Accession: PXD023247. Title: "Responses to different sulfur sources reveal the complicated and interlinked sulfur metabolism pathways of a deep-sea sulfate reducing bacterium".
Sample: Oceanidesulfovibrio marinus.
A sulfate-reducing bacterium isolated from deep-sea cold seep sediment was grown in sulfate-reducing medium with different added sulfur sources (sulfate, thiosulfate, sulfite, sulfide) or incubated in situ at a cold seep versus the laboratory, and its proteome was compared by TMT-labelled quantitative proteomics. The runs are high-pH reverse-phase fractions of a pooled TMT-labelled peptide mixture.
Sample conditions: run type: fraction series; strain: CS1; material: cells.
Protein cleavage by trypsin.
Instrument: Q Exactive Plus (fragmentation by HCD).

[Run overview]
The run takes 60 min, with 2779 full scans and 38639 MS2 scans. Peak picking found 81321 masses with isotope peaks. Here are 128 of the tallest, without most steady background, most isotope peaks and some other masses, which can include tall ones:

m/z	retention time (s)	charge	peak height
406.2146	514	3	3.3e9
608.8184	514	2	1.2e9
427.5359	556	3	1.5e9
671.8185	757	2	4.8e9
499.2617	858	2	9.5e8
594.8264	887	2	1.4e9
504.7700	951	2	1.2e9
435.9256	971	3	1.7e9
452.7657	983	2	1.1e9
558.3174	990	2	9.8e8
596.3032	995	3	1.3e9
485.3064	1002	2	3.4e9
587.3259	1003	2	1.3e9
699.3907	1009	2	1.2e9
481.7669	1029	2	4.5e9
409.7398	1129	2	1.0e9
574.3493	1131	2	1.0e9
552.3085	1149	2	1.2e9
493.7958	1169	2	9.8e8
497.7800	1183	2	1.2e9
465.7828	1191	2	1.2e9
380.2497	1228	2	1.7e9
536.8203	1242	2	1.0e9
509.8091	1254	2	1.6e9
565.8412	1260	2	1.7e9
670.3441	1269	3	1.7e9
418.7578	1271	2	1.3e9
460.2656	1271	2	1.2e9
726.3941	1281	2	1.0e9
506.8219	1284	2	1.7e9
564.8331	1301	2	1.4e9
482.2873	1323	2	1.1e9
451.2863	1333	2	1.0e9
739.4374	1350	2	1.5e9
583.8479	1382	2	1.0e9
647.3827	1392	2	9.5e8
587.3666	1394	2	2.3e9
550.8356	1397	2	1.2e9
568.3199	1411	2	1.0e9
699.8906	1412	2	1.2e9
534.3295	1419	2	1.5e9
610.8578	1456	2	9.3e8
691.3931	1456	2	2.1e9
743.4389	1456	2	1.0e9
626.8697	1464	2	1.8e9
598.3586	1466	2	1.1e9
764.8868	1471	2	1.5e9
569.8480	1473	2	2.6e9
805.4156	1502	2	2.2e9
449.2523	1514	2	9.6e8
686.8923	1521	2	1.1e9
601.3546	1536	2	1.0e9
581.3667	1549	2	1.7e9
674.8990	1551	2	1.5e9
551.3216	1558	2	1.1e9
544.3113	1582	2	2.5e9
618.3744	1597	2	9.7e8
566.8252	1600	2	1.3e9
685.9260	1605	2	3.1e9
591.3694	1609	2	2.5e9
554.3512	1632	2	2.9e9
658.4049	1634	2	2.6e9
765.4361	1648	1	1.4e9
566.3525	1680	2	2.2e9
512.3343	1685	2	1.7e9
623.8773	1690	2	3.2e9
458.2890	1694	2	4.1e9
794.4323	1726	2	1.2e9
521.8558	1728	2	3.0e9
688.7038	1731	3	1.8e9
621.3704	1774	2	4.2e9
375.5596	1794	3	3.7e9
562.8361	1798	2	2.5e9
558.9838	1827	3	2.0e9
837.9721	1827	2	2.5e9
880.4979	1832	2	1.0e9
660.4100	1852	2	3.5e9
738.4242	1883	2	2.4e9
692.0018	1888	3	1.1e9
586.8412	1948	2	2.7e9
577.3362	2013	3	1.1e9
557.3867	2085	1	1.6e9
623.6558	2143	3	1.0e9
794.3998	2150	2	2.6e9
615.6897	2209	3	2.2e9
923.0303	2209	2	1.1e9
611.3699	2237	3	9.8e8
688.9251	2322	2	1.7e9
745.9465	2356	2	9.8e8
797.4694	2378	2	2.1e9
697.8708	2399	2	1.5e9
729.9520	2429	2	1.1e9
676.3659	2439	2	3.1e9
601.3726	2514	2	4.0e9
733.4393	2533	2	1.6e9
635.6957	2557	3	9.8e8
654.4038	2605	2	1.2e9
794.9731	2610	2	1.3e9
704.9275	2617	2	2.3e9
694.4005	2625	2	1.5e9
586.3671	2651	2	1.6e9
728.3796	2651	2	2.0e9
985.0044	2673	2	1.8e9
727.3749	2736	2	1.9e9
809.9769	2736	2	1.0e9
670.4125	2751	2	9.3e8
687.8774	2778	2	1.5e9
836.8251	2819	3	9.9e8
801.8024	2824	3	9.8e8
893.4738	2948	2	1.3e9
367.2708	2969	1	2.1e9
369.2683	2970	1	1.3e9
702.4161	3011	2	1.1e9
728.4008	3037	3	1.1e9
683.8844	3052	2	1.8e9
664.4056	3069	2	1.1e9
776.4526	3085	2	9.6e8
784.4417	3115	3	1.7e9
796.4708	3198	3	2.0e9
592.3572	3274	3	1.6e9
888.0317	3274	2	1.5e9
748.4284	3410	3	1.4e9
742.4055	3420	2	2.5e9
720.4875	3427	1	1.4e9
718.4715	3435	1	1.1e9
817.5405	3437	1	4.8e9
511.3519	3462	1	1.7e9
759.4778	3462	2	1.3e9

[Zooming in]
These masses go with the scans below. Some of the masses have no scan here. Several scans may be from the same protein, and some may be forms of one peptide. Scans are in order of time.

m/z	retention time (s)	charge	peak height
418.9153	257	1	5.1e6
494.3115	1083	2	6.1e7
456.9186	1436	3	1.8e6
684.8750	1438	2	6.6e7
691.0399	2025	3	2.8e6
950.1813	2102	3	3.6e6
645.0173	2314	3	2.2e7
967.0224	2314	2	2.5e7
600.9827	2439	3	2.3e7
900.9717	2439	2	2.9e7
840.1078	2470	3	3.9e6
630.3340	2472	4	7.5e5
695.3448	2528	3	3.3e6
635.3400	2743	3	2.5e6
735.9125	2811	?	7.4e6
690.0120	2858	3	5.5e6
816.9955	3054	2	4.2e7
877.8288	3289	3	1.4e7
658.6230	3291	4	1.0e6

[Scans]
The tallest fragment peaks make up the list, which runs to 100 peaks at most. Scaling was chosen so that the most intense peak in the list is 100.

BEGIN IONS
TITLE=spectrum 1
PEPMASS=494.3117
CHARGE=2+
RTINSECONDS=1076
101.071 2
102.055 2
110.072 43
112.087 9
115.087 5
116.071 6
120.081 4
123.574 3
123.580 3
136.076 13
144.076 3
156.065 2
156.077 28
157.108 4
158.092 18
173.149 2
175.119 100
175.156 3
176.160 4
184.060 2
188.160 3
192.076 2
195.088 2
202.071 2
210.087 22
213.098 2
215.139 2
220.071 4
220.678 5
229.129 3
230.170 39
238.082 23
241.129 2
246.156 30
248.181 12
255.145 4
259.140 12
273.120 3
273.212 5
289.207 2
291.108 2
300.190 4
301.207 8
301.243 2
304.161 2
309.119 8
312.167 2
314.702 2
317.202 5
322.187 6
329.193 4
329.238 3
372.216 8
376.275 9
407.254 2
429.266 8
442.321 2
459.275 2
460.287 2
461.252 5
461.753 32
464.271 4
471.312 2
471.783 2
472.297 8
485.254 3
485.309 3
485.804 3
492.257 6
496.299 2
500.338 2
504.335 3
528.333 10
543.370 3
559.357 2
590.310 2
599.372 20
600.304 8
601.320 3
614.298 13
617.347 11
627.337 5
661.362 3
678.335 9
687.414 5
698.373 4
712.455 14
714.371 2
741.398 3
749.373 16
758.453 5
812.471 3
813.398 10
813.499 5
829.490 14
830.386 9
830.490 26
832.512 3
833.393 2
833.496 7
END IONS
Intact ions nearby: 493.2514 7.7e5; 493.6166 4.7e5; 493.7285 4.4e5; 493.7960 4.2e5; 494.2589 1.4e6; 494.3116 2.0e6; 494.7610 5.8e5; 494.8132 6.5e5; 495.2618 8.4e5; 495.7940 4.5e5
Ions assigned:
175.119 → y1 +R
460.287 → y4 +ALT
559.357 → y5 +V
687.414 → y6 +Q
301.207 → b1 +[+229.1629]-A
429.266 → b2 +Q
528.333 → b3 +V
599.372 → b4 +A
712.455 → b5 +L
813.499 → b6 +T
157.108 → y1-H2O
158.092 → y1-NH3
259.140 → y2-NH3
273.212 → a1
500.338 → a3
485.309 → p-H2O^2+
101.071 → immonium Q
112.087 → immonium R-NH3
230.170 → whole tag
Candidate: [+229.1629]-AQVALTR
Confidence: very strong
Other contenders: nothing close
Protein: Prepilin-type N-terminal cleavage/methylation domain-containing protein (DQK91_00630, A0A6P1ZME9)

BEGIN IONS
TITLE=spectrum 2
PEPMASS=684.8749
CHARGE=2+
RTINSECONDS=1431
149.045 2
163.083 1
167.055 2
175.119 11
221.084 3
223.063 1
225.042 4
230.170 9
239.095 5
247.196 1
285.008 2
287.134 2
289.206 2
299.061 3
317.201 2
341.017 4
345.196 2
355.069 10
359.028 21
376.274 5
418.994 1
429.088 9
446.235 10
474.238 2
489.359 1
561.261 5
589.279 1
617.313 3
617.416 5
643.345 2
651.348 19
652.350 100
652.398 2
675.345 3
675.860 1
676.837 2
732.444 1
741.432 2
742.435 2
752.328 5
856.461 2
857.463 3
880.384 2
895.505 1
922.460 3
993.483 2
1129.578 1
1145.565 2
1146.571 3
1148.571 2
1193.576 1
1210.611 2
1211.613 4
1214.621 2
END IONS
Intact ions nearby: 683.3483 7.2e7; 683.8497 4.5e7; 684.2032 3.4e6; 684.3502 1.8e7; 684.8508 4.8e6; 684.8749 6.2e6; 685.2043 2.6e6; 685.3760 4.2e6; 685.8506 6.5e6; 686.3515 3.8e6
Ions assigned:
376.274 → y1 +K[+229.1629]
489.359 → y2 +L
617.416 → y3 +Q
732.444 → y4 +D
895.505 → y5 +Y
345.196 → b1 +[+229.1629]-D
474.238 → b2 +E
752.328 → b4 +YD
880.384 → b5 +Q
317.201 → a1
675.860 → p-H2O^2+
230.170 → whole tag
Candidate: [+229.1629]-DEYDQLK[+229.1629]
Confidence: strong
Other contenders: nothing close
Protein: Endonuclease MutS2 (mutS2, A0A6P1ZJC9)

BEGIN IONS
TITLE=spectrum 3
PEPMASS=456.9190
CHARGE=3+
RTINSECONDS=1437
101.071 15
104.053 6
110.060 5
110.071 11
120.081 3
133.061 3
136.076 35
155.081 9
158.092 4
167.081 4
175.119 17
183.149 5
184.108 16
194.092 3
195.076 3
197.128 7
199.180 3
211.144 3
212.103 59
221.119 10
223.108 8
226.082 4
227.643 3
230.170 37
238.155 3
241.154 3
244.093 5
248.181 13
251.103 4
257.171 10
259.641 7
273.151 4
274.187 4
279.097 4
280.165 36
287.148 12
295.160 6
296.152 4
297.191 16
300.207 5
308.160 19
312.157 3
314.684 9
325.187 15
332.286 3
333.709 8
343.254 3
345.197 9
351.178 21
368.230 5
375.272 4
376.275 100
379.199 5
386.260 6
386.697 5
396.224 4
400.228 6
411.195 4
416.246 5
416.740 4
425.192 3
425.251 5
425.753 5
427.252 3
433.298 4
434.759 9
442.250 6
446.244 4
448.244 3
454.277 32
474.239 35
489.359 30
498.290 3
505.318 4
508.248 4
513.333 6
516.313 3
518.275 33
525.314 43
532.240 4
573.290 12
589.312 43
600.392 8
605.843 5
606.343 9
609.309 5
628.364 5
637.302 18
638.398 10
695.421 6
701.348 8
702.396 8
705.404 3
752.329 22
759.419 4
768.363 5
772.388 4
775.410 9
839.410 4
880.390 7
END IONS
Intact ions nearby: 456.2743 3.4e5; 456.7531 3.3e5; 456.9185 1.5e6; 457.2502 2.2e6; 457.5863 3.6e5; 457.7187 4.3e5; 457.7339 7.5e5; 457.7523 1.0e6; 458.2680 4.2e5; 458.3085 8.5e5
Same neutral mass as scan 2, at another charge and at about the same time. Recurring here: scan 2's b1, b2, b4, b5, y1 and y2.
Ions assigned:
376.275 → y1 +K[+229.1629]
489.359 → y2 +L
345.197 → b1 +[+229.1629]-D
474.239 → b2 +E
637.302 → b3 +Y
752.329 → b4 +D
880.390 → b5 +Q
600.392 → y3-NH3
446.244 → a2
609.309 → a3
101.071 → immonium Q
136.076 → immonium Y
230.170 → whole tag
Candidate: [+229.1629]-DEYDQLK[+229.1629]
Confidence: very strong
Other contenders: nothing close
Protein: Endonuclease MutS2 (mutS2, A0A6P1ZJC9)

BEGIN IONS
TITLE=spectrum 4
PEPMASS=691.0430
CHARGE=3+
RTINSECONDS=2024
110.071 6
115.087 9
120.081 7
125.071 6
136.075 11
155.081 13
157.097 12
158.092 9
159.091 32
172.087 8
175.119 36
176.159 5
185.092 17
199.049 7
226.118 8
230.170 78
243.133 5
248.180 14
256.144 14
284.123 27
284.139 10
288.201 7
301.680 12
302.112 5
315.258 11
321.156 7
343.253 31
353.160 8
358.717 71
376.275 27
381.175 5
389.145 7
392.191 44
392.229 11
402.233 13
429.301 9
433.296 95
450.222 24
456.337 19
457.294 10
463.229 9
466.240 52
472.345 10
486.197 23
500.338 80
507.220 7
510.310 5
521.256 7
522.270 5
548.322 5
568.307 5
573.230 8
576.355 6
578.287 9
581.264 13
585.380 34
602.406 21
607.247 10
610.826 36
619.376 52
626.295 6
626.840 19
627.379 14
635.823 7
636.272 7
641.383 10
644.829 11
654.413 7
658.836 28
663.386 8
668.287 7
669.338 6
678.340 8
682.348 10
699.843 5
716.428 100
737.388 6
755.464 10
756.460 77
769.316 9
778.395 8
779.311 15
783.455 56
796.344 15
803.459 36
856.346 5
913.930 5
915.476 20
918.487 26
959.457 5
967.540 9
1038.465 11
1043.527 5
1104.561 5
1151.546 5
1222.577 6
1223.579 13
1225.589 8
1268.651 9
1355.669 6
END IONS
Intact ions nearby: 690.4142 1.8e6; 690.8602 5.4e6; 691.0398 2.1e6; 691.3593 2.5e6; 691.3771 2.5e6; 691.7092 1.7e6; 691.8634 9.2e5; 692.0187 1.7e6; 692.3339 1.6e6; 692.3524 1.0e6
Ions assigned:
376.275 → y1 +K[+229.1629]
433.296 → y2 +G
619.376 → y3 +W
716.428 → y4 +P
358.717 → y4^2+
803.459 → y5 +S
402.233 → y5^2+
918.487 → y6 +D
1104.561 → y7 +W
644.829 → y9^2+ +PS
500.338 → b3 +AAK[+229.1629]
654.413 → b5 +PG
783.455 → b6 +E
392.229 → b6^2+
967.540 → b8 +PS
1268.651 → b10 +WD
1355.669 → b11 +S
678.340 → b11^2+
301.680 → y3-NH3^2+
635.823 → y9-H2O^2+
125.071 → b2-H2O
568.307 → b9-H2O^2+
669.338 → b11-H2O^2+
115.087 → a2
472.345 → a3
755.464 → a6
155.081 → int(PG)
157.097 → int(PS-CO)
185.092 → int(PS)
256.144 → int(PW-CO)
284.123 → int(PGE)
284.139 → int(PW)
302.112 → int(WD)
381.175 → int(PGEP)
389.145 → int(SWD)
429.301 → int(AK[+229.1629])
486.197 → int(PSWD)
573.230 → int(PSWDS)
641.383 → int(K[+229.1629]PGE)
159.091 → immonium W
230.170 → whole tag
Candidate: AAK[+229.1629]PGEPSWDSPWGK[+229.1629]
Confidence: very strong
Other contenders: nothing close
Protein: Cysteine--tRNA ligase (cysS, A0ABX6NER0)

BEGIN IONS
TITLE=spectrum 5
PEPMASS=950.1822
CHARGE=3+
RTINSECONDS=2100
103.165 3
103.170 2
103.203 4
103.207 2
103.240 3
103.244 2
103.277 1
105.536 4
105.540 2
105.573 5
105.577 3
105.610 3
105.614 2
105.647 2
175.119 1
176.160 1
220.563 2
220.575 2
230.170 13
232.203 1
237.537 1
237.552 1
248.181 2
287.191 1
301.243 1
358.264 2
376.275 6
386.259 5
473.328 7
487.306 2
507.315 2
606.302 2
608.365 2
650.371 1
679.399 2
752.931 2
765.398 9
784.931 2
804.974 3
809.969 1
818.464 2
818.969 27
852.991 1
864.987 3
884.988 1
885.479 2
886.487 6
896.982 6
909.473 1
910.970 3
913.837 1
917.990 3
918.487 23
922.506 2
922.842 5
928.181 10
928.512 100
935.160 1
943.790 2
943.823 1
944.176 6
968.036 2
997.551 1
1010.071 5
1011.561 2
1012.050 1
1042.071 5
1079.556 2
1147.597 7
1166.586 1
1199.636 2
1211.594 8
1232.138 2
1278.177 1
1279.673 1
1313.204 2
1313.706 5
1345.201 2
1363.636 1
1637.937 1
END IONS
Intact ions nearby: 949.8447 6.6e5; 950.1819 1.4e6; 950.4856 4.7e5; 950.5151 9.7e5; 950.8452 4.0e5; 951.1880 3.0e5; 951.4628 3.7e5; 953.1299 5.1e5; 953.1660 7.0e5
Ions assigned: none
Candidate: no peptide assigned

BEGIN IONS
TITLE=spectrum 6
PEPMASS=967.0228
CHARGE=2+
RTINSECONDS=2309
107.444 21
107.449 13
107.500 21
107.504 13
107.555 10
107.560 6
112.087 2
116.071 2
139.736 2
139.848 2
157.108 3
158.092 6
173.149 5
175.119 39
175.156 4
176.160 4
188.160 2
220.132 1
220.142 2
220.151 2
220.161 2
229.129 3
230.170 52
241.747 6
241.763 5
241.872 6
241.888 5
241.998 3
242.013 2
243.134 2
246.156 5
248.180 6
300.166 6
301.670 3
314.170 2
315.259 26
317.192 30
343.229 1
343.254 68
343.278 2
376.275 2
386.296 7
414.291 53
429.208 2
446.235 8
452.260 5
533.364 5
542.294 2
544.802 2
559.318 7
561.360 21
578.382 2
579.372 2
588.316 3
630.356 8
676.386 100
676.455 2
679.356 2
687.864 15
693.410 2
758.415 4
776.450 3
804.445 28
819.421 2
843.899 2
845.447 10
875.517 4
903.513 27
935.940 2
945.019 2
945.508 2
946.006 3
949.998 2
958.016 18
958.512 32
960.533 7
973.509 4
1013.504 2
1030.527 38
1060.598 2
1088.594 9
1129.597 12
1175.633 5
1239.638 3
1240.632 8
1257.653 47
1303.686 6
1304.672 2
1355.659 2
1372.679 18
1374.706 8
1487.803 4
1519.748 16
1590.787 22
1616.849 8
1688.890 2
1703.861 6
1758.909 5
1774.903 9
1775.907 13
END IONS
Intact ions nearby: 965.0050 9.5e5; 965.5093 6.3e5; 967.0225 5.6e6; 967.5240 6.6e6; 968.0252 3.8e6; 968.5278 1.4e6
Ions assigned:
175.119 → y1 +R
246.156 → y2 +A
317.192 → y3 +A
446.235 → y4 +E
559.318 → y5 +L
630.356 → y6 +A
758.415 → y7 +Q
845.447 → y8 +S
973.509 → y9 +Q
1030.527 → y10 +G
1129.597 → y11 +V
1257.653 → y12 +Q
1372.679 → y13 +D
1519.748 → y14 +F
1590.787 → y15 +A
343.254 → b1 +[+229.1629]-L
414.291 → b2 +A
561.360 → b3 +F
676.386 → b4 +D
804.445 → b5 +Q
903.513 → b6 +V
960.533 → b7 +G
1088.594 → b8 +Q
1175.633 → b9 +S
1303.686 → b10 +Q
1487.803 → b12 +AL
1616.849 → b13 +E
1758.909 → b15 +AA
157.108 → y1-H2O
158.092 → y1-NH3
229.129 → y2-NH3
300.166 → y3-NH3
429.208 → y4-NH3
542.294 → y5-NH3
1013.504 → y10-NH3
1239.638 → y12-H2O
1240.632 → y12-NH3
1355.659 → y13-NH3
315.259 → a1
386.296 → a2
533.364 → a3
776.450 → a5
875.517 → a6
1060.598 → a8
958.016 → p-H2O^2+
958.512 → p-NH3^2+
243.134 → int(LE)
314.170 → int(ALE)
112.087 → immonium R-NH3
230.170 → whole tag
Candidate: [+229.1629]-LAFDQVGQSQALEAAR
Confidence: very strong
Other contenders: nothing close
Protein: Endonuclease MutS2 (mutS2, A0A6P1ZJC9)

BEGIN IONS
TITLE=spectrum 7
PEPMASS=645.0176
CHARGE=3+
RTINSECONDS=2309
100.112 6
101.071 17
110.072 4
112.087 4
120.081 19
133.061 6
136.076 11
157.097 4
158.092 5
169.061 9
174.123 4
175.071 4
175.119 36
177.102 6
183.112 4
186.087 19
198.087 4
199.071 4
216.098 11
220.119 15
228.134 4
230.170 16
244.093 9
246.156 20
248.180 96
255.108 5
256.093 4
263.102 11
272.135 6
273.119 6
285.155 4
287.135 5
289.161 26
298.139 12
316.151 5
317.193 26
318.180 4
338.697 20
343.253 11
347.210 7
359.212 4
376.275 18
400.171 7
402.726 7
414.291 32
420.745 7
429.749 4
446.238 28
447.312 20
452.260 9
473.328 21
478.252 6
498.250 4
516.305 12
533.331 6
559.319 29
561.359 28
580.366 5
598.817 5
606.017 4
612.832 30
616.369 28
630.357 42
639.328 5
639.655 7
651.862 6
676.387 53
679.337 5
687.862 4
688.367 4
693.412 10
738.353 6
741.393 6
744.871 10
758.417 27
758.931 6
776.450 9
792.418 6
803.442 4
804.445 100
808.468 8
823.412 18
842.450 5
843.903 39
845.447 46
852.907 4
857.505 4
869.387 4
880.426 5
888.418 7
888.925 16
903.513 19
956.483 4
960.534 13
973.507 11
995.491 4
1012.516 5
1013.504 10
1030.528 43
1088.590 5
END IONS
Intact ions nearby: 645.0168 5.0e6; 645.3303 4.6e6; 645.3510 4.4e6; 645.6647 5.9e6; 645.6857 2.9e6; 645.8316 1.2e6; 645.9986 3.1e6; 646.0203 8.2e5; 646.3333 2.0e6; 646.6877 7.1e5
Same neutral mass as scan 6, in a different charge state and at about the same time. The peaks in common include scan 6's y3, y4, y5, y6, y7, y8, y9 and y10.
Ions assigned:
175.119 → y1 +R
246.156 → y2 +A
317.193 → y3 +A
446.238 → y4 +E
559.319 → y5 +L
630.357 → y6 +A
758.417 → y7 +Q
845.447 → y8 +S
973.507 → y9 +Q
1030.528 → y10 +G
343.253 → b1 +[+229.1629]-L
414.291 → b2 +A
561.359 → b3 +F
676.387 → b4 +D
804.445 → b5 +Q
903.513 → b6 +V
960.534 → b7 +G
1088.590 → b8 +Q
158.092 → y1-NH3
741.393 → y7-NH3
956.483 → y9-NH3
478.252 → y9-H2O^2+
1012.516 → y10-H2O
1013.504 → y10-NH3
776.450 → a5
157.097 → int(VG)
186.087 → int(GQ)
198.087 → int(QS-H2O)
216.098 → int(QS)
228.134 → int(QV)
244.093 → int(DQ)
255.108 → int(GQS-H2O)
263.102 → int(FD)
273.119 → int(GQS)
285.155 → int(QVG)
287.135 → int(SQA)
101.071 → immonium Q
112.087 → immonium R-NH3
120.081 → immonium F
230.170 → whole tag
Candidate: [+229.1629]-LAFDQVGQSQALEAAR
Confidence: very strong
Other contenders: nothing close
Protein: Endonuclease MutS2 (mutS2, A0A6P1ZJC9)

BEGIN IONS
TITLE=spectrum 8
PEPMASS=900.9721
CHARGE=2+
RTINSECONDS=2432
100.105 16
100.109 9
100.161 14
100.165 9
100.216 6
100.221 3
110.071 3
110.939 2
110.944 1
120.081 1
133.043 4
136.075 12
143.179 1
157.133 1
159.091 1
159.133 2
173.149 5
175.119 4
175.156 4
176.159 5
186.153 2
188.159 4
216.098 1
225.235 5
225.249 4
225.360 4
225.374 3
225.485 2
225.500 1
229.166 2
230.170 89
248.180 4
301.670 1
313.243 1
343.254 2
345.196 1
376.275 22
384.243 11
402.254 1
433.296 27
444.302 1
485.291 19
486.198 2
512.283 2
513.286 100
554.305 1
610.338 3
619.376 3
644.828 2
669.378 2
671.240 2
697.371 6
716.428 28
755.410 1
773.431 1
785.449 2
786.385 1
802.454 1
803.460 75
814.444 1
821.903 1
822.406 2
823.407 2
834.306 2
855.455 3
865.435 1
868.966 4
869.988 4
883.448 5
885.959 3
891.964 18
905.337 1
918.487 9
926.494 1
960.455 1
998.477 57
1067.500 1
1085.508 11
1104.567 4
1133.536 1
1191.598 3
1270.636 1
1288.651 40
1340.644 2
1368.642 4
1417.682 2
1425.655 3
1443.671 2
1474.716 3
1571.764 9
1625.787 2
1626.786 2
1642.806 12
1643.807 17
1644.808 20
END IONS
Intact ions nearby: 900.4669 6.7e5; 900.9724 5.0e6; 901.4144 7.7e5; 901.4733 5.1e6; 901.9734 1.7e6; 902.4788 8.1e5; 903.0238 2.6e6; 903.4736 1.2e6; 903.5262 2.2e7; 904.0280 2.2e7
Relative to scan 4, this peptide measures about 270.18 Da lighter. Recurring here: that scan's y1, y2, y3, y4, y5, y6, y7 and y9^2+. Moved by the same mass: scan 4's b5 to 384.243 (b2 here), b6 to 513.286 (b3 here), b8 to 697.371 (b5 here), b10 to 998.477 (b7 here), b11 to 1085.508 (b8 here).
Ions assigned:
376.275 → y1 +K[+229.1629]
433.296 → y2 +G
619.376 → y3 +W
716.428 → y4 +P
803.460 → y5 +S
918.487 → y6 +D
1104.567 → y7 +W
1191.598 → y8 +S
1288.651 → y9 +P
644.828 → y9^2+
1417.682 → y10 +E
1474.716 → y11 +G
384.243 → b2 +[+229.1629]-PG
513.286 → b3 +E
610.338 → b4 +P
697.371 → b5 +S
883.448 → b6 +W
998.477 → b7 +D
1085.508 → b8 +S
1368.642 → b10 +PW
1425.655 → b11 +G
785.449 → y5-H2O
1270.636 → y9-H2O
865.435 → b6-H2O
1067.500 → b8-H2O
485.291 → a3
669.378 → a5
855.455 → a6
1340.644 → a10
891.964 → p-H2O^2+
486.198 → int(PSWD)
159.091 → immonium W
230.170 → whole tag
Candidate: [+229.1629]-PGEPSWDSPWGK[+229.1629]
Confidence: very strong
Other contenders: nothing close
Protein: Cysteine--tRNA ligase (cysS, A0ABX6NER0)

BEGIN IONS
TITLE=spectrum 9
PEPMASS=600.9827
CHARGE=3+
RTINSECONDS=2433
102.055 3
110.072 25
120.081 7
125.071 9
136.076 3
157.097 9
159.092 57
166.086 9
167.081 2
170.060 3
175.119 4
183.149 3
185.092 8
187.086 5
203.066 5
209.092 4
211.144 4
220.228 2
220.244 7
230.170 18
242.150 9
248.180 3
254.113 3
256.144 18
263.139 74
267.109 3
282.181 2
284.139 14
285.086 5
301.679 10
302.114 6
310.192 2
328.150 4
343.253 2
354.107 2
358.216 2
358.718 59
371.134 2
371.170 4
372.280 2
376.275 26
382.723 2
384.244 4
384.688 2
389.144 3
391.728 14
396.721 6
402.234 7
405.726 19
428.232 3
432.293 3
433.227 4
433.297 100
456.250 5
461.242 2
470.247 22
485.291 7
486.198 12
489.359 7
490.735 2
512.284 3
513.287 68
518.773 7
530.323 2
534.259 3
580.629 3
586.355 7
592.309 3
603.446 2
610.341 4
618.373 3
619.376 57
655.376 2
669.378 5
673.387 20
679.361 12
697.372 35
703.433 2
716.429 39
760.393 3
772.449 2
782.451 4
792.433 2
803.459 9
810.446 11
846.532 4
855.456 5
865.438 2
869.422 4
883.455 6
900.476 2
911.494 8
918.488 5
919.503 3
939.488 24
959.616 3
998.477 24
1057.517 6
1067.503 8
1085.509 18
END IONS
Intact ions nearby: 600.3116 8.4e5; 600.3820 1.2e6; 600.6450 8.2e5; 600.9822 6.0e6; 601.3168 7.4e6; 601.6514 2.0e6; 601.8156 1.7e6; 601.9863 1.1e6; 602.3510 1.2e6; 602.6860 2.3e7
The same neutral mass as scan 8, in a different charge state and at about the same time. The peaks in common include scan 8's b7, b8, y1, y2, y3, y4, y5 and y6.
Ions assigned:
376.275 → y1 +K[+229.1629]
433.297 → y2 +G
619.376 → y3 +W
310.192 → y3^2+
716.429 → y4 +P
358.718 → y4^2+
803.459 → y5 +S
402.234 → y5^2+
918.488 → y6 +D
384.244 → b2 +[+229.1629]-PG
513.287 → b3 +E
610.341 → b4 +P
697.372 → b5 +S
883.455 → b6 +W
998.477 → b7 +D
1085.509 → b8 +S
301.679 → y3-NH3^2+
900.476 → y6-H2O
679.361 → b5-H2O
865.438 → b6-H2O
1067.503 → b8-H2O
485.291 → a3
669.378 → a5
855.456 → a6
1057.517 → a8
157.097 → int(PS-CO)
167.081 → int(PS-H2O)
185.092 → int(PS)
203.066 → int(DS)
256.144 → int(PW-CO)
284.139 → int(PW)
302.114 → int(WD)
371.134 → int(SWD-H2O)
371.170 → int(PSW)
389.144 → int(SWD)
486.198 → int(PSWD)
102.055 → immonium E
159.092 → immonium W
230.170 → whole tag
Candidate: [+229.1629]-PGEPSWDSPWGK[+229.1629]
Confidence: very strong
Other contenders: nothing close
Protein: Cysteine--tRNA ligase (cysS, A0ABX6NER0)

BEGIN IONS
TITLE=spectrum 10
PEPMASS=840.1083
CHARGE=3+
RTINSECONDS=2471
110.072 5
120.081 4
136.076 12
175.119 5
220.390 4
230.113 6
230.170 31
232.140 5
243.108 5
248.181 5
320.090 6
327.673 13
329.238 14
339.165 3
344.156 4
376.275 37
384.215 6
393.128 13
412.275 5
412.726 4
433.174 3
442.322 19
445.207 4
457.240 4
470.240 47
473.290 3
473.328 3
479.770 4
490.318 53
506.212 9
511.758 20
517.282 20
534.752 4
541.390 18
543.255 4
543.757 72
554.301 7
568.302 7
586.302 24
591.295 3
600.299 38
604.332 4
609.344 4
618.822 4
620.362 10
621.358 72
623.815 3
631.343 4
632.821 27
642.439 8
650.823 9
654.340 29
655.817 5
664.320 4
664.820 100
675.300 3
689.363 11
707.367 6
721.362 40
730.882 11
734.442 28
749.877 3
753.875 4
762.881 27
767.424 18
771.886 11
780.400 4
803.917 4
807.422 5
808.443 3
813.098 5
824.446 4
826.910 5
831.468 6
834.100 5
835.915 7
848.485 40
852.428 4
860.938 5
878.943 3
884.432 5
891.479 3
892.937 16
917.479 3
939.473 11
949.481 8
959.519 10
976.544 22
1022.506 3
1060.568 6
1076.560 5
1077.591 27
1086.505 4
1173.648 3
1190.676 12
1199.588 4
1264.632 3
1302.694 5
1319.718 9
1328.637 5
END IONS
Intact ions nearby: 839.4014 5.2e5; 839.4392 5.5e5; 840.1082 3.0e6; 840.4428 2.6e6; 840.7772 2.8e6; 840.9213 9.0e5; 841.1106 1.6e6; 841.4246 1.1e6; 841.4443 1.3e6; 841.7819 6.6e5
Ions assigned:
376.275 → y1 +K[+229.1629]
490.318 → y2 +N
621.358 → y3 +M
734.442 → y4 +L
848.485 → y5 +N
976.544 → y6 +Q
1077.591 → y7 +T
1190.676 → y8 +L
1319.718 → y9 +E
517.282 → b3 +[+229.1629]-ATD
654.340 → b4 +H
327.673 → b4^2+
767.424 → b5 +I
384.215 → b5^2+
824.446 → b6 +G
412.726 → b6^2+
939.473 → b7 +D
470.240 → b7^2+
1086.505 → b8 +M[+15.9949]
543.757 → b8^2+
1199.588 → b9 +I
600.299 → b9^2+
1328.637 → b10 +E
664.820 → b10^2+
721.362 → b11^2+ +L
771.886 → b12^2+ +T
835.915 → b13^2+ +Q
892.937 → b14^2+ +N
949.481 → b15^2+ +L
473.290 → y2-NH3
604.332 → y3-NH3
959.519 → y6-NH3
1060.568 → y7-NH3
1173.648 → y8-NH3
1302.694 → y9-NH3
1022.506 → b8-CH4SO
534.752 → b8-H2O^2+
591.295 → b9-H2O^2+
1264.632 → b10-CH4SO
655.817 → b10-H2O^2+
762.881 → b12-H2O^2+
826.910 → b13-H2O^2+
884.432 → b14-NH3^2+
834.100 → p-H2O^3+
230.113 → int(TQ)
243.108 → int(QN)
320.090 → int(GDM[+15.9949])
344.156 → int(TQN)
433.174 → int(IGDM[+15.9949])
457.240 → int(LTQN)
110.072 → immonium H
230.170 → whole tag
Candidate: [+229.1629]-ATDHIGDM[+15.9949]IELTQNLMNK[+229.1629]
Confidence: very strong
Other contenders: nothing close
Protein: Cysteine--tRNA ligase (cysS, A0ABX6NER0)

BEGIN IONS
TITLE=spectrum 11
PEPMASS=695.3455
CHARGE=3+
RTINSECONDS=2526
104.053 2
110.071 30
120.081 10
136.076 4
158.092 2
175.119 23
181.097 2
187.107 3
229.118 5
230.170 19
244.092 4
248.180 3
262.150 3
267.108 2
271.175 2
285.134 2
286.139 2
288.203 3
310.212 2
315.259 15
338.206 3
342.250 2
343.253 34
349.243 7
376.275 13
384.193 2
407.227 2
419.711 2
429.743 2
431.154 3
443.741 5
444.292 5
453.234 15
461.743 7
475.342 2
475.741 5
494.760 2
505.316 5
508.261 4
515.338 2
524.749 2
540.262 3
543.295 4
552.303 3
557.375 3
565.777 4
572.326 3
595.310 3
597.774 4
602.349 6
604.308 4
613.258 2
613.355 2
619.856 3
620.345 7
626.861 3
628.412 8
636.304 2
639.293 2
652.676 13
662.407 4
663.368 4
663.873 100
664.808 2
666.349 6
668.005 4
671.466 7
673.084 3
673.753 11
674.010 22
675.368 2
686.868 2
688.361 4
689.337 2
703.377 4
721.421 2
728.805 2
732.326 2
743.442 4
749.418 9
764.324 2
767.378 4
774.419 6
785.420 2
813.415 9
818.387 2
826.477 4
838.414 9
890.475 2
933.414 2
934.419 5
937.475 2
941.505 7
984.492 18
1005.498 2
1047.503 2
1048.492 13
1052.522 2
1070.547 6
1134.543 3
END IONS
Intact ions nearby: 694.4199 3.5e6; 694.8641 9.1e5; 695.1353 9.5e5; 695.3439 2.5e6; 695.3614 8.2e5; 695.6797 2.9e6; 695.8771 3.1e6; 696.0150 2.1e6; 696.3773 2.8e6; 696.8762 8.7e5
Ions assigned:
175.119 → y1 +R
288.203 → y2 +L
444.292 → y4 +GV
557.375 → y5 +L
628.412 → y6 +A
743.442 → y7 +D
890.475 → y8 +M[+15.9949]
1005.498 → y9 +D
1134.543 → y10 +E
636.304 → y11^2+ +H
595.310 → b3 +[+229.1629]-FM[+15.9949]A
666.349 → b4 +A
813.415 → b5 +F
475.741 → b6^2+ +H
540.262 → b7^2+ +E
597.774 → b8^2+ +D
728.805 → b10^2+ +M[+15.9949]D
764.324 → b11^2+ +A
158.092 → y1-NH3
271.175 → y2-NH3
826.477 → y8-CH4SO
941.505 → y9-CH4SO
1070.547 → y10-CH4SO
604.308 → y11-CH4SO^2+
602.349 → b4-CH4SO
749.418 → b5-CH4SO
349.243 → a1
785.420 → a5
674.010 → p-CH4SO^3+
689.337 → p-H2O^3+
104.053 → immonium M
110.071 → immonium H
120.081 → immonium F
230.170 → whole tag
Candidate: [+229.1629]-FM[+15.9949]AAFHEDM[+15.9949]DALGVLR
Confidence: very strong
Other contenders: nothing close
Protein: Cysteine--tRNA ligase (cysS, A0ABX6NER0)

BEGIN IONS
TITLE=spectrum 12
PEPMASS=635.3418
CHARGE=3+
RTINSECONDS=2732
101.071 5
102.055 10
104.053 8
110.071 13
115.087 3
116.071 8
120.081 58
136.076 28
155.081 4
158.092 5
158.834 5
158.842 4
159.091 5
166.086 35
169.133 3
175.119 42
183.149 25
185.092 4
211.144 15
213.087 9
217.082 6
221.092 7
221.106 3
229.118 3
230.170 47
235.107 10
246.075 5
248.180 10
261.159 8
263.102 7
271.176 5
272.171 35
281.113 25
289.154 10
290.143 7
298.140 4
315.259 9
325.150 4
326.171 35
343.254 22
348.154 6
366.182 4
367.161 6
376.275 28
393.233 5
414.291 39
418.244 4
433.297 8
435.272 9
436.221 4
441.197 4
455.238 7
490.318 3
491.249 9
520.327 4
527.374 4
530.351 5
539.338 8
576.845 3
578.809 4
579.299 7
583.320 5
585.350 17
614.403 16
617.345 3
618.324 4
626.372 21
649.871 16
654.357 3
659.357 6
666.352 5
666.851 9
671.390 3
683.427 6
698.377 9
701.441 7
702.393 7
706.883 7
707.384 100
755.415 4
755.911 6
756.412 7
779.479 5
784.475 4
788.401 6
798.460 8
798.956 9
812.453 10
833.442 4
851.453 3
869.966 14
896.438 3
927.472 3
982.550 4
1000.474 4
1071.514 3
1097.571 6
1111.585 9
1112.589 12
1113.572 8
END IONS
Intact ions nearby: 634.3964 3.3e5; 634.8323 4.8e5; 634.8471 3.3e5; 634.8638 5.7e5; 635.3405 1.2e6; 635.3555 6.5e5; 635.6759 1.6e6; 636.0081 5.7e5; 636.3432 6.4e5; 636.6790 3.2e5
Ions assigned:
166.086 → y1 +F
281.113 → y2 +D
491.249 → y4 +PL
343.254 → b1 +[+229.1629]-I
414.291 → b2 +A
626.372 → b4 +PD
755.415 → b5 +E
585.350 → b7^2+ +GK[+229.1629]
649.871 → b8^2+ +E
707.384 → b9^2+ +D
755.911 → b10^2+ +P
812.453 → b11^2+ +L
869.966 → b12^2+ +D
263.102 → y2-H2O
698.377 → b9-H2O^2+
315.259 → a1
326.171 → int(DPL)
441.197 → int(DPLD)
659.357 → int(DEGK[+229.1629])
756.412 → int(PDEGK[+229.1629])
102.055 → immonium E
120.081 → immonium F
230.170 → whole tag
Candidate: [+229.1629]-IAPDEGK[+229.1629]EDPLDF
Confidence: very strong
Other contenders: nothing close
Protein: Cysteine--tRNA ligase (cysS, A0ABX6NER0)

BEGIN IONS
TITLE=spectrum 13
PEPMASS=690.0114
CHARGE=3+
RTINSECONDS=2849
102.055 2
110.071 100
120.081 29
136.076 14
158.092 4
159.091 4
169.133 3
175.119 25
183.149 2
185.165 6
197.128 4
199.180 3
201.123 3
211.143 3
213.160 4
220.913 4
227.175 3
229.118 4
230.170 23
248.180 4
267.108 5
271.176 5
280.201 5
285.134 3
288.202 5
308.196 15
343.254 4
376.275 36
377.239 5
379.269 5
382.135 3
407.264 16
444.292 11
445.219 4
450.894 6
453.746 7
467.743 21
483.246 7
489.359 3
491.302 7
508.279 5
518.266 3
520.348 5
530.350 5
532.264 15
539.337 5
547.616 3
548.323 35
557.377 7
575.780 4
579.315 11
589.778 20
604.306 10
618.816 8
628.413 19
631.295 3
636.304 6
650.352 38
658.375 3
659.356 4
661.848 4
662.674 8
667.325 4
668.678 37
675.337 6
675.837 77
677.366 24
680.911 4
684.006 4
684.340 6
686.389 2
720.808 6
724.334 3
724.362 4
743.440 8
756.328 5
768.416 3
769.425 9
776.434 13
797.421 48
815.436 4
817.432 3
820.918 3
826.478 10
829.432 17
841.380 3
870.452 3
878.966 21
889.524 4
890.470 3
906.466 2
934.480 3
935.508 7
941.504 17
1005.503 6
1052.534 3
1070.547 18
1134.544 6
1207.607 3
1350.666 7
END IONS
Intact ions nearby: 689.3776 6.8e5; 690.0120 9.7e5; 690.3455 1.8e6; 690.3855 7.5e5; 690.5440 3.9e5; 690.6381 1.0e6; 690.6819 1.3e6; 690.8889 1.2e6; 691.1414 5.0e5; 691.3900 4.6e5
Against scan 11, the neutral mass is about 16.00 Da lighter. Shared peaks include scan 11's y4, y5, y6, y7, y8, y9, y10 and y11^2+. Moved by the same mass, divided by the ion's charge: that scan's b3 to 579.315, b4 to 650.352, b5 to 797.421, b6^2+ to 467.743, b7^2+ to 532.264.
Ions assigned:
175.119 → y1 +R
288.202 → y2 +L
444.292 → y4 +GV
557.377 → y5 +L
628.413 → y6 +A
743.440 → y7 +D
890.470 → y8 +M[+15.9949]
1005.503 → y9 +D
1134.544 → y10 +E
636.304 → y11^2+ +H
377.239 → b1 +[+229.1629]-F
508.279 → b2 +M
579.315 → b3 +A
650.352 → b4 +A
797.421 → b5 +F
934.480 → b6 +H
467.743 → b6^2+
532.264 → b7^2+ +E
589.778 → b8^2+ +D
720.808 → b10^2+ +M[+15.9949]D
756.328 → b11^2+ +A
841.380 → b13^2+ +LG
158.092 → y1-NH3
271.176 → y2-NH3
826.478 → y8-CH4SO
941.504 → y9-CH4SO
1070.547 → y10-CH4SO
1207.607 → y11-CH4SO
604.306 → y11-CH4SO^2+
769.425 → a5
668.678 → p-CH4SO^3+
684.006 → p-H2O^3+
684.340 → p-NH3^3+
185.165 → int(VL-CO)
213.160 → int(VL)
267.108 → int(HE)
285.134 → int(FH)
382.135 → int(HED)
102.055 → immonium E
110.071 → immonium H
120.081 → immonium F
230.170 → whole tag
Candidate: [+229.1629]-FMAAFHEDM[+15.9949]DALGVLR
Confidence: very strong
Other contenders: nothing close
Protein: Cysteine--tRNA ligase (cysS, A0ABX6NER0)

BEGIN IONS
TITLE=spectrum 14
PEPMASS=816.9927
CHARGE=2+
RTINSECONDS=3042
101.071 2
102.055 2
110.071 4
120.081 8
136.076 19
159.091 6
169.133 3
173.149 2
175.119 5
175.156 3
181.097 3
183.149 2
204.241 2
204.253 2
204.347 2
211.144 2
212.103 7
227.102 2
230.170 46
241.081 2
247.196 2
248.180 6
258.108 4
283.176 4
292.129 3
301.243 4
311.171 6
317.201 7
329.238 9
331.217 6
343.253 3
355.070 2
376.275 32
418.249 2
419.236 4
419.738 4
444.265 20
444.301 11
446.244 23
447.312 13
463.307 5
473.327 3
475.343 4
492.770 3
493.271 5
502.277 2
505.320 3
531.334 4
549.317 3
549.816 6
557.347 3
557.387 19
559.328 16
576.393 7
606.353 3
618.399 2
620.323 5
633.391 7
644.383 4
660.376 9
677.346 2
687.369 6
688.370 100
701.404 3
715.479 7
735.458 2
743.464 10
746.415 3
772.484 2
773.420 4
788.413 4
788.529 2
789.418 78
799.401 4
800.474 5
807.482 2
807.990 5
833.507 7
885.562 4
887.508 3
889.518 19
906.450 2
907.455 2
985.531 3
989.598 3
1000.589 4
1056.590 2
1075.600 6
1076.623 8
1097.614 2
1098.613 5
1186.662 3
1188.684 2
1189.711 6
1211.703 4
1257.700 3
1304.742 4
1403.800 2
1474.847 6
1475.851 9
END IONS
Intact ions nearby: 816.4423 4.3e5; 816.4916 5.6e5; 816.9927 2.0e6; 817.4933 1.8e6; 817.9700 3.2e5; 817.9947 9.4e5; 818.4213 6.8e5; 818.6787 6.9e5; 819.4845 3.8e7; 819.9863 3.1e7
Ions assigned:
376.275 → y1 +K[+229.1629]
447.312 → y2 +A
633.391 → y3 +W
833.507 → y5 +SL
989.598 → y7 +GV
1076.623 → y8 +S
1189.711 → y9 +I
1304.742 → y10 +D
329.238 → b1 +[+229.1629]-V
444.265 → b2 +D
557.347 → b3 +I
644.383 → b4 +S
701.404 → b5 +G
800.474 → b6 +V
887.508 → b7 +S
1000.589 → b8 +L
1186.662 → b9 +W
1257.700 → b10 +A
301.243 → a1
807.990 → p-H2O^2+
159.091 → immonium W
230.170 → whole tag
Candidate: [+229.1629]-VDISGVSLWAK[+229.1629]
Confidence: very strong
Other contenders: nothing close
Protein: Endonuclease MutS2 (mutS2, A0A6P1ZJC9)

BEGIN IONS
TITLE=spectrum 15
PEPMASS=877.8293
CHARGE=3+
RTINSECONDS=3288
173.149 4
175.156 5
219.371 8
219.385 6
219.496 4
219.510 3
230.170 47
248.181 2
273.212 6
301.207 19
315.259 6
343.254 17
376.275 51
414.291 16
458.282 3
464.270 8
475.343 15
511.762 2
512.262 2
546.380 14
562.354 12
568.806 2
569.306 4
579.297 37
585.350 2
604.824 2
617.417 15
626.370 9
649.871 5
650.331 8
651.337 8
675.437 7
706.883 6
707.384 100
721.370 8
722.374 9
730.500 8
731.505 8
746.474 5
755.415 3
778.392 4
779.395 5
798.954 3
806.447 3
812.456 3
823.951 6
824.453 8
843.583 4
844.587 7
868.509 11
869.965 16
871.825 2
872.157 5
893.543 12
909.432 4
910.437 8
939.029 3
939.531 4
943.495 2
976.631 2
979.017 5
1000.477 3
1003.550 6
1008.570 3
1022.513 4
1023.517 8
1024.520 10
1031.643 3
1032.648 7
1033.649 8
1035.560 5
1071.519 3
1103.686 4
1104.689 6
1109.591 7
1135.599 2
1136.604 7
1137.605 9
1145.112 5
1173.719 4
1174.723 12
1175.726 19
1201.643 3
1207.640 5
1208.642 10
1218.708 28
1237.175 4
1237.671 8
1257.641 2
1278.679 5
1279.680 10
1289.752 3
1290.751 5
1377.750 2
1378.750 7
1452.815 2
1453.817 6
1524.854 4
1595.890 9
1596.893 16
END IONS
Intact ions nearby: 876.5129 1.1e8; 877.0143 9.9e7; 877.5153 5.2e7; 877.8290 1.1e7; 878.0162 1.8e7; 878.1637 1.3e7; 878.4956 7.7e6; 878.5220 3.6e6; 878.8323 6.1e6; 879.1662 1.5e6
Compared with scan 12, this peptide measures about 727.46 Da heavier. The peaks in common include that scan's b2, b4, b5, b7^2+, b8^2+, b9^2+, b11^2+ and b12^2+. Moved by the same mass: scan 12's y1 to 893.543 (y5 here), y2 to 1008.570 (y6 here), y4 to 1218.708 (y8 here).
Ions assigned:
376.275 → y1 +K[+229.1629]
562.354 → y2 +W
675.437 → y3 +L
746.474 → y4 +A
893.543 → y5 +F
1008.570 → y6 +D
1218.708 → y8 +PL
939.029 → y12^2+
1003.550 → y13^2+ +E
1109.591 → y15^2+ +PD
1145.112 → y16^2+ +A
343.254 → b1 +[+229.1629]-I
414.291 → b2 +A
626.370 → b4 +PD
755.415 → b5 +E
585.350 → b7^2+ +GK[+229.1629]
649.871 → b8^2+ +E
707.384 → b9^2+ +D
812.456 → b11^2+ +PL
869.965 → b12^2+ +D
943.495 → b13^2+ +F
979.017 → b14^2+ +A
1035.560 → b15^2+ +L
1136.604 → y16-NH3^2+
315.259 → a1
871.825 → p-H2O^3+
872.157 → p-NH3^3+
230.170 → whole tag
939.531 → y12^2+ M+1
Candidate: [+229.1629]-IAPDEGK[+229.1629]EDPLDFALWK[+229.1629]
Confidence: very strong
Other contenders: nothing close
Protein: Cysteine--tRNA ligase (cysS, A0ABX6NER0)

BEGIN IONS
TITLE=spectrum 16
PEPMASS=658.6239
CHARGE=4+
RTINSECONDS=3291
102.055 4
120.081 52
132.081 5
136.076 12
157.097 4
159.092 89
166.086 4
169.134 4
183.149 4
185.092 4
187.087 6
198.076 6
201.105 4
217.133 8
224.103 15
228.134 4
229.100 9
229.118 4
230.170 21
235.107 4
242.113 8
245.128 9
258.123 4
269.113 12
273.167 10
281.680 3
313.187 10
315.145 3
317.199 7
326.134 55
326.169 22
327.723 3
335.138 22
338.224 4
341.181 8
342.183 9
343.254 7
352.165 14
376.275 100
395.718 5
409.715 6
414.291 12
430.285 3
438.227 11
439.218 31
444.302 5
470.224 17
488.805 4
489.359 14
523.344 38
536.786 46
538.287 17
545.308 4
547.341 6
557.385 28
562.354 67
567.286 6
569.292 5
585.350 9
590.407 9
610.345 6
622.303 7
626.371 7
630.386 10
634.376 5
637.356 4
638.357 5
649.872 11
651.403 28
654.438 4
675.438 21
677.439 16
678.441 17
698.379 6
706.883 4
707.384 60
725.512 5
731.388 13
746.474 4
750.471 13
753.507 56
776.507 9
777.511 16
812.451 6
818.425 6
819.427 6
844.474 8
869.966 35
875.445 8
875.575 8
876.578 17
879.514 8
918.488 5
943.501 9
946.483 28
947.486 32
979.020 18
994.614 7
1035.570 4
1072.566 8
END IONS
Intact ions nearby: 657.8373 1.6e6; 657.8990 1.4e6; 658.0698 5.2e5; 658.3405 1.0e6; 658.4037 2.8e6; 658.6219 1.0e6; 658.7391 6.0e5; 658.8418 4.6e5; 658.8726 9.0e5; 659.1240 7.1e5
Same neutral mass as scan 15, in a different charge state and at about the same time. The peaks in common include that scan's b12^2+, b13^2+, b14^2+, b15^2+, y1, y2, y3 and y4.
Ions assigned:
376.275 → y1 +K[+229.1629]
562.354 → y2 +W
281.680 → y2^2+
675.438 → y3 +L
338.224 → y3^2+
746.474 → y4 +A
343.254 → b1 +[+229.1629]-I
414.291 → b2 +A
626.371 → b4 +PD
585.350 → b7^2+ +EGK[+229.1629]
649.872 → b8^2+ +E
707.384 → b9^2+ +D
869.966 → b12^2+ +PLD
943.501 → b13^2+ +F
979.020 → b14^2+ +A
1035.570 → b15^2+ +L
273.167 → y2-NH3^2+
698.379 → b9-H2O^2+
326.169 → int(DPL)
102.055 → immonium E
120.081 → immonium F
159.092 → immonium W
230.170 → whole tag
Candidate: [+229.1629]-IAPDEGK[+229.1629]EDPLDFALWK[+229.1629]
Confidence: very strong
Other contenders: nothing close
Protein: Cysteine--tRNA ligase (cysS, A0ABX6NER0)
Probably mixed in: [+229.1629]-LTIPVPSGVEVQFK[+229.1629] (3+), giving b2 444.302, y2 523.344, b3 557.385, y3 651.403, b4 654.438, y4 750.471, b5 753.507, y5 879.514, b8 994.614

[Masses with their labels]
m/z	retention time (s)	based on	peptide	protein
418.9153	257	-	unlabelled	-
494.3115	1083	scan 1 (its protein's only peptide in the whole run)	[+229.1629]-AQVALTR	Prepilin-type N-terminal cleavage/methylation domain-containing protein (A0A6P1ZME9) (rests on one peptide)
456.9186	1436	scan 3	[+229.1629]-DEYDQLK[+229.1629]	mutS2
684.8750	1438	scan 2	[+229.1629]-DEYDQLK[+229.1629]	mutS2
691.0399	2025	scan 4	AAK[+229.1629]PGEPSWDSPWGK[+229.1629]	cysS
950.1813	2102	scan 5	unlabelled	-
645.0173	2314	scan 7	[+229.1629]-LAFDQVGQSQALEAAR	mutS2
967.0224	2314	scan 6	[+229.1629]-LAFDQVGQSQALEAAR	mutS2
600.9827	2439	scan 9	[+229.1629]-PGEPSWDSPWGK[+229.1629]	cysS
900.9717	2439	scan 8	[+229.1629]-PGEPSWDSPWGK[+229.1629]	cysS
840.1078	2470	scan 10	[+229.1629]-ATDHIGDM[+15.9949]IELTQNLMNK[+229.1629]	cysS
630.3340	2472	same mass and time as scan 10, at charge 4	[+229.1629]-ATDHIGDM[+15.9949]IELTQNLMNK[+229.1629]	cysS
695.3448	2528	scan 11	[+229.1629]-FM[+15.9949]AAFHEDM[+15.9949]DALGVLR	cysS
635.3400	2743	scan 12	[+229.1629]-IAPDEGK[+229.1629]EDPLDF	cysS
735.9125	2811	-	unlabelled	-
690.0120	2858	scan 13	[+229.1629]-FMAAFHEDM[+15.9949]DALGVLR	cysS
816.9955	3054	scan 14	[+229.1629]-VDISGVSLWAK[+229.1629]	mutS2
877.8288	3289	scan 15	[+229.1629]-IAPDEGK[+229.1629]EDPLDFALWK[+229.1629]	cysS
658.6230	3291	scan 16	[+229.1629]-IAPDEGK[+229.1629]EDPLDFALWK[+229.1629]	cysS

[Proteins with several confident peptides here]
- Scans 2, 3, 6, 7 and 14: 3 peptides of Endonuclease MutS2 (mutS2, A0A6P1ZJC9). These scans cover residues 266-272, 489-504 and 664-674 of its 790 residues.
- Scans 4, 8, 9, 10, 11, 12, 13, 15 and 16: 6 peptides of Cysteine--tRNA ligase (cysS, A0ABX6NER0). These scans cover residues 91-106, 113-130 and 168-199 of its 485 residues.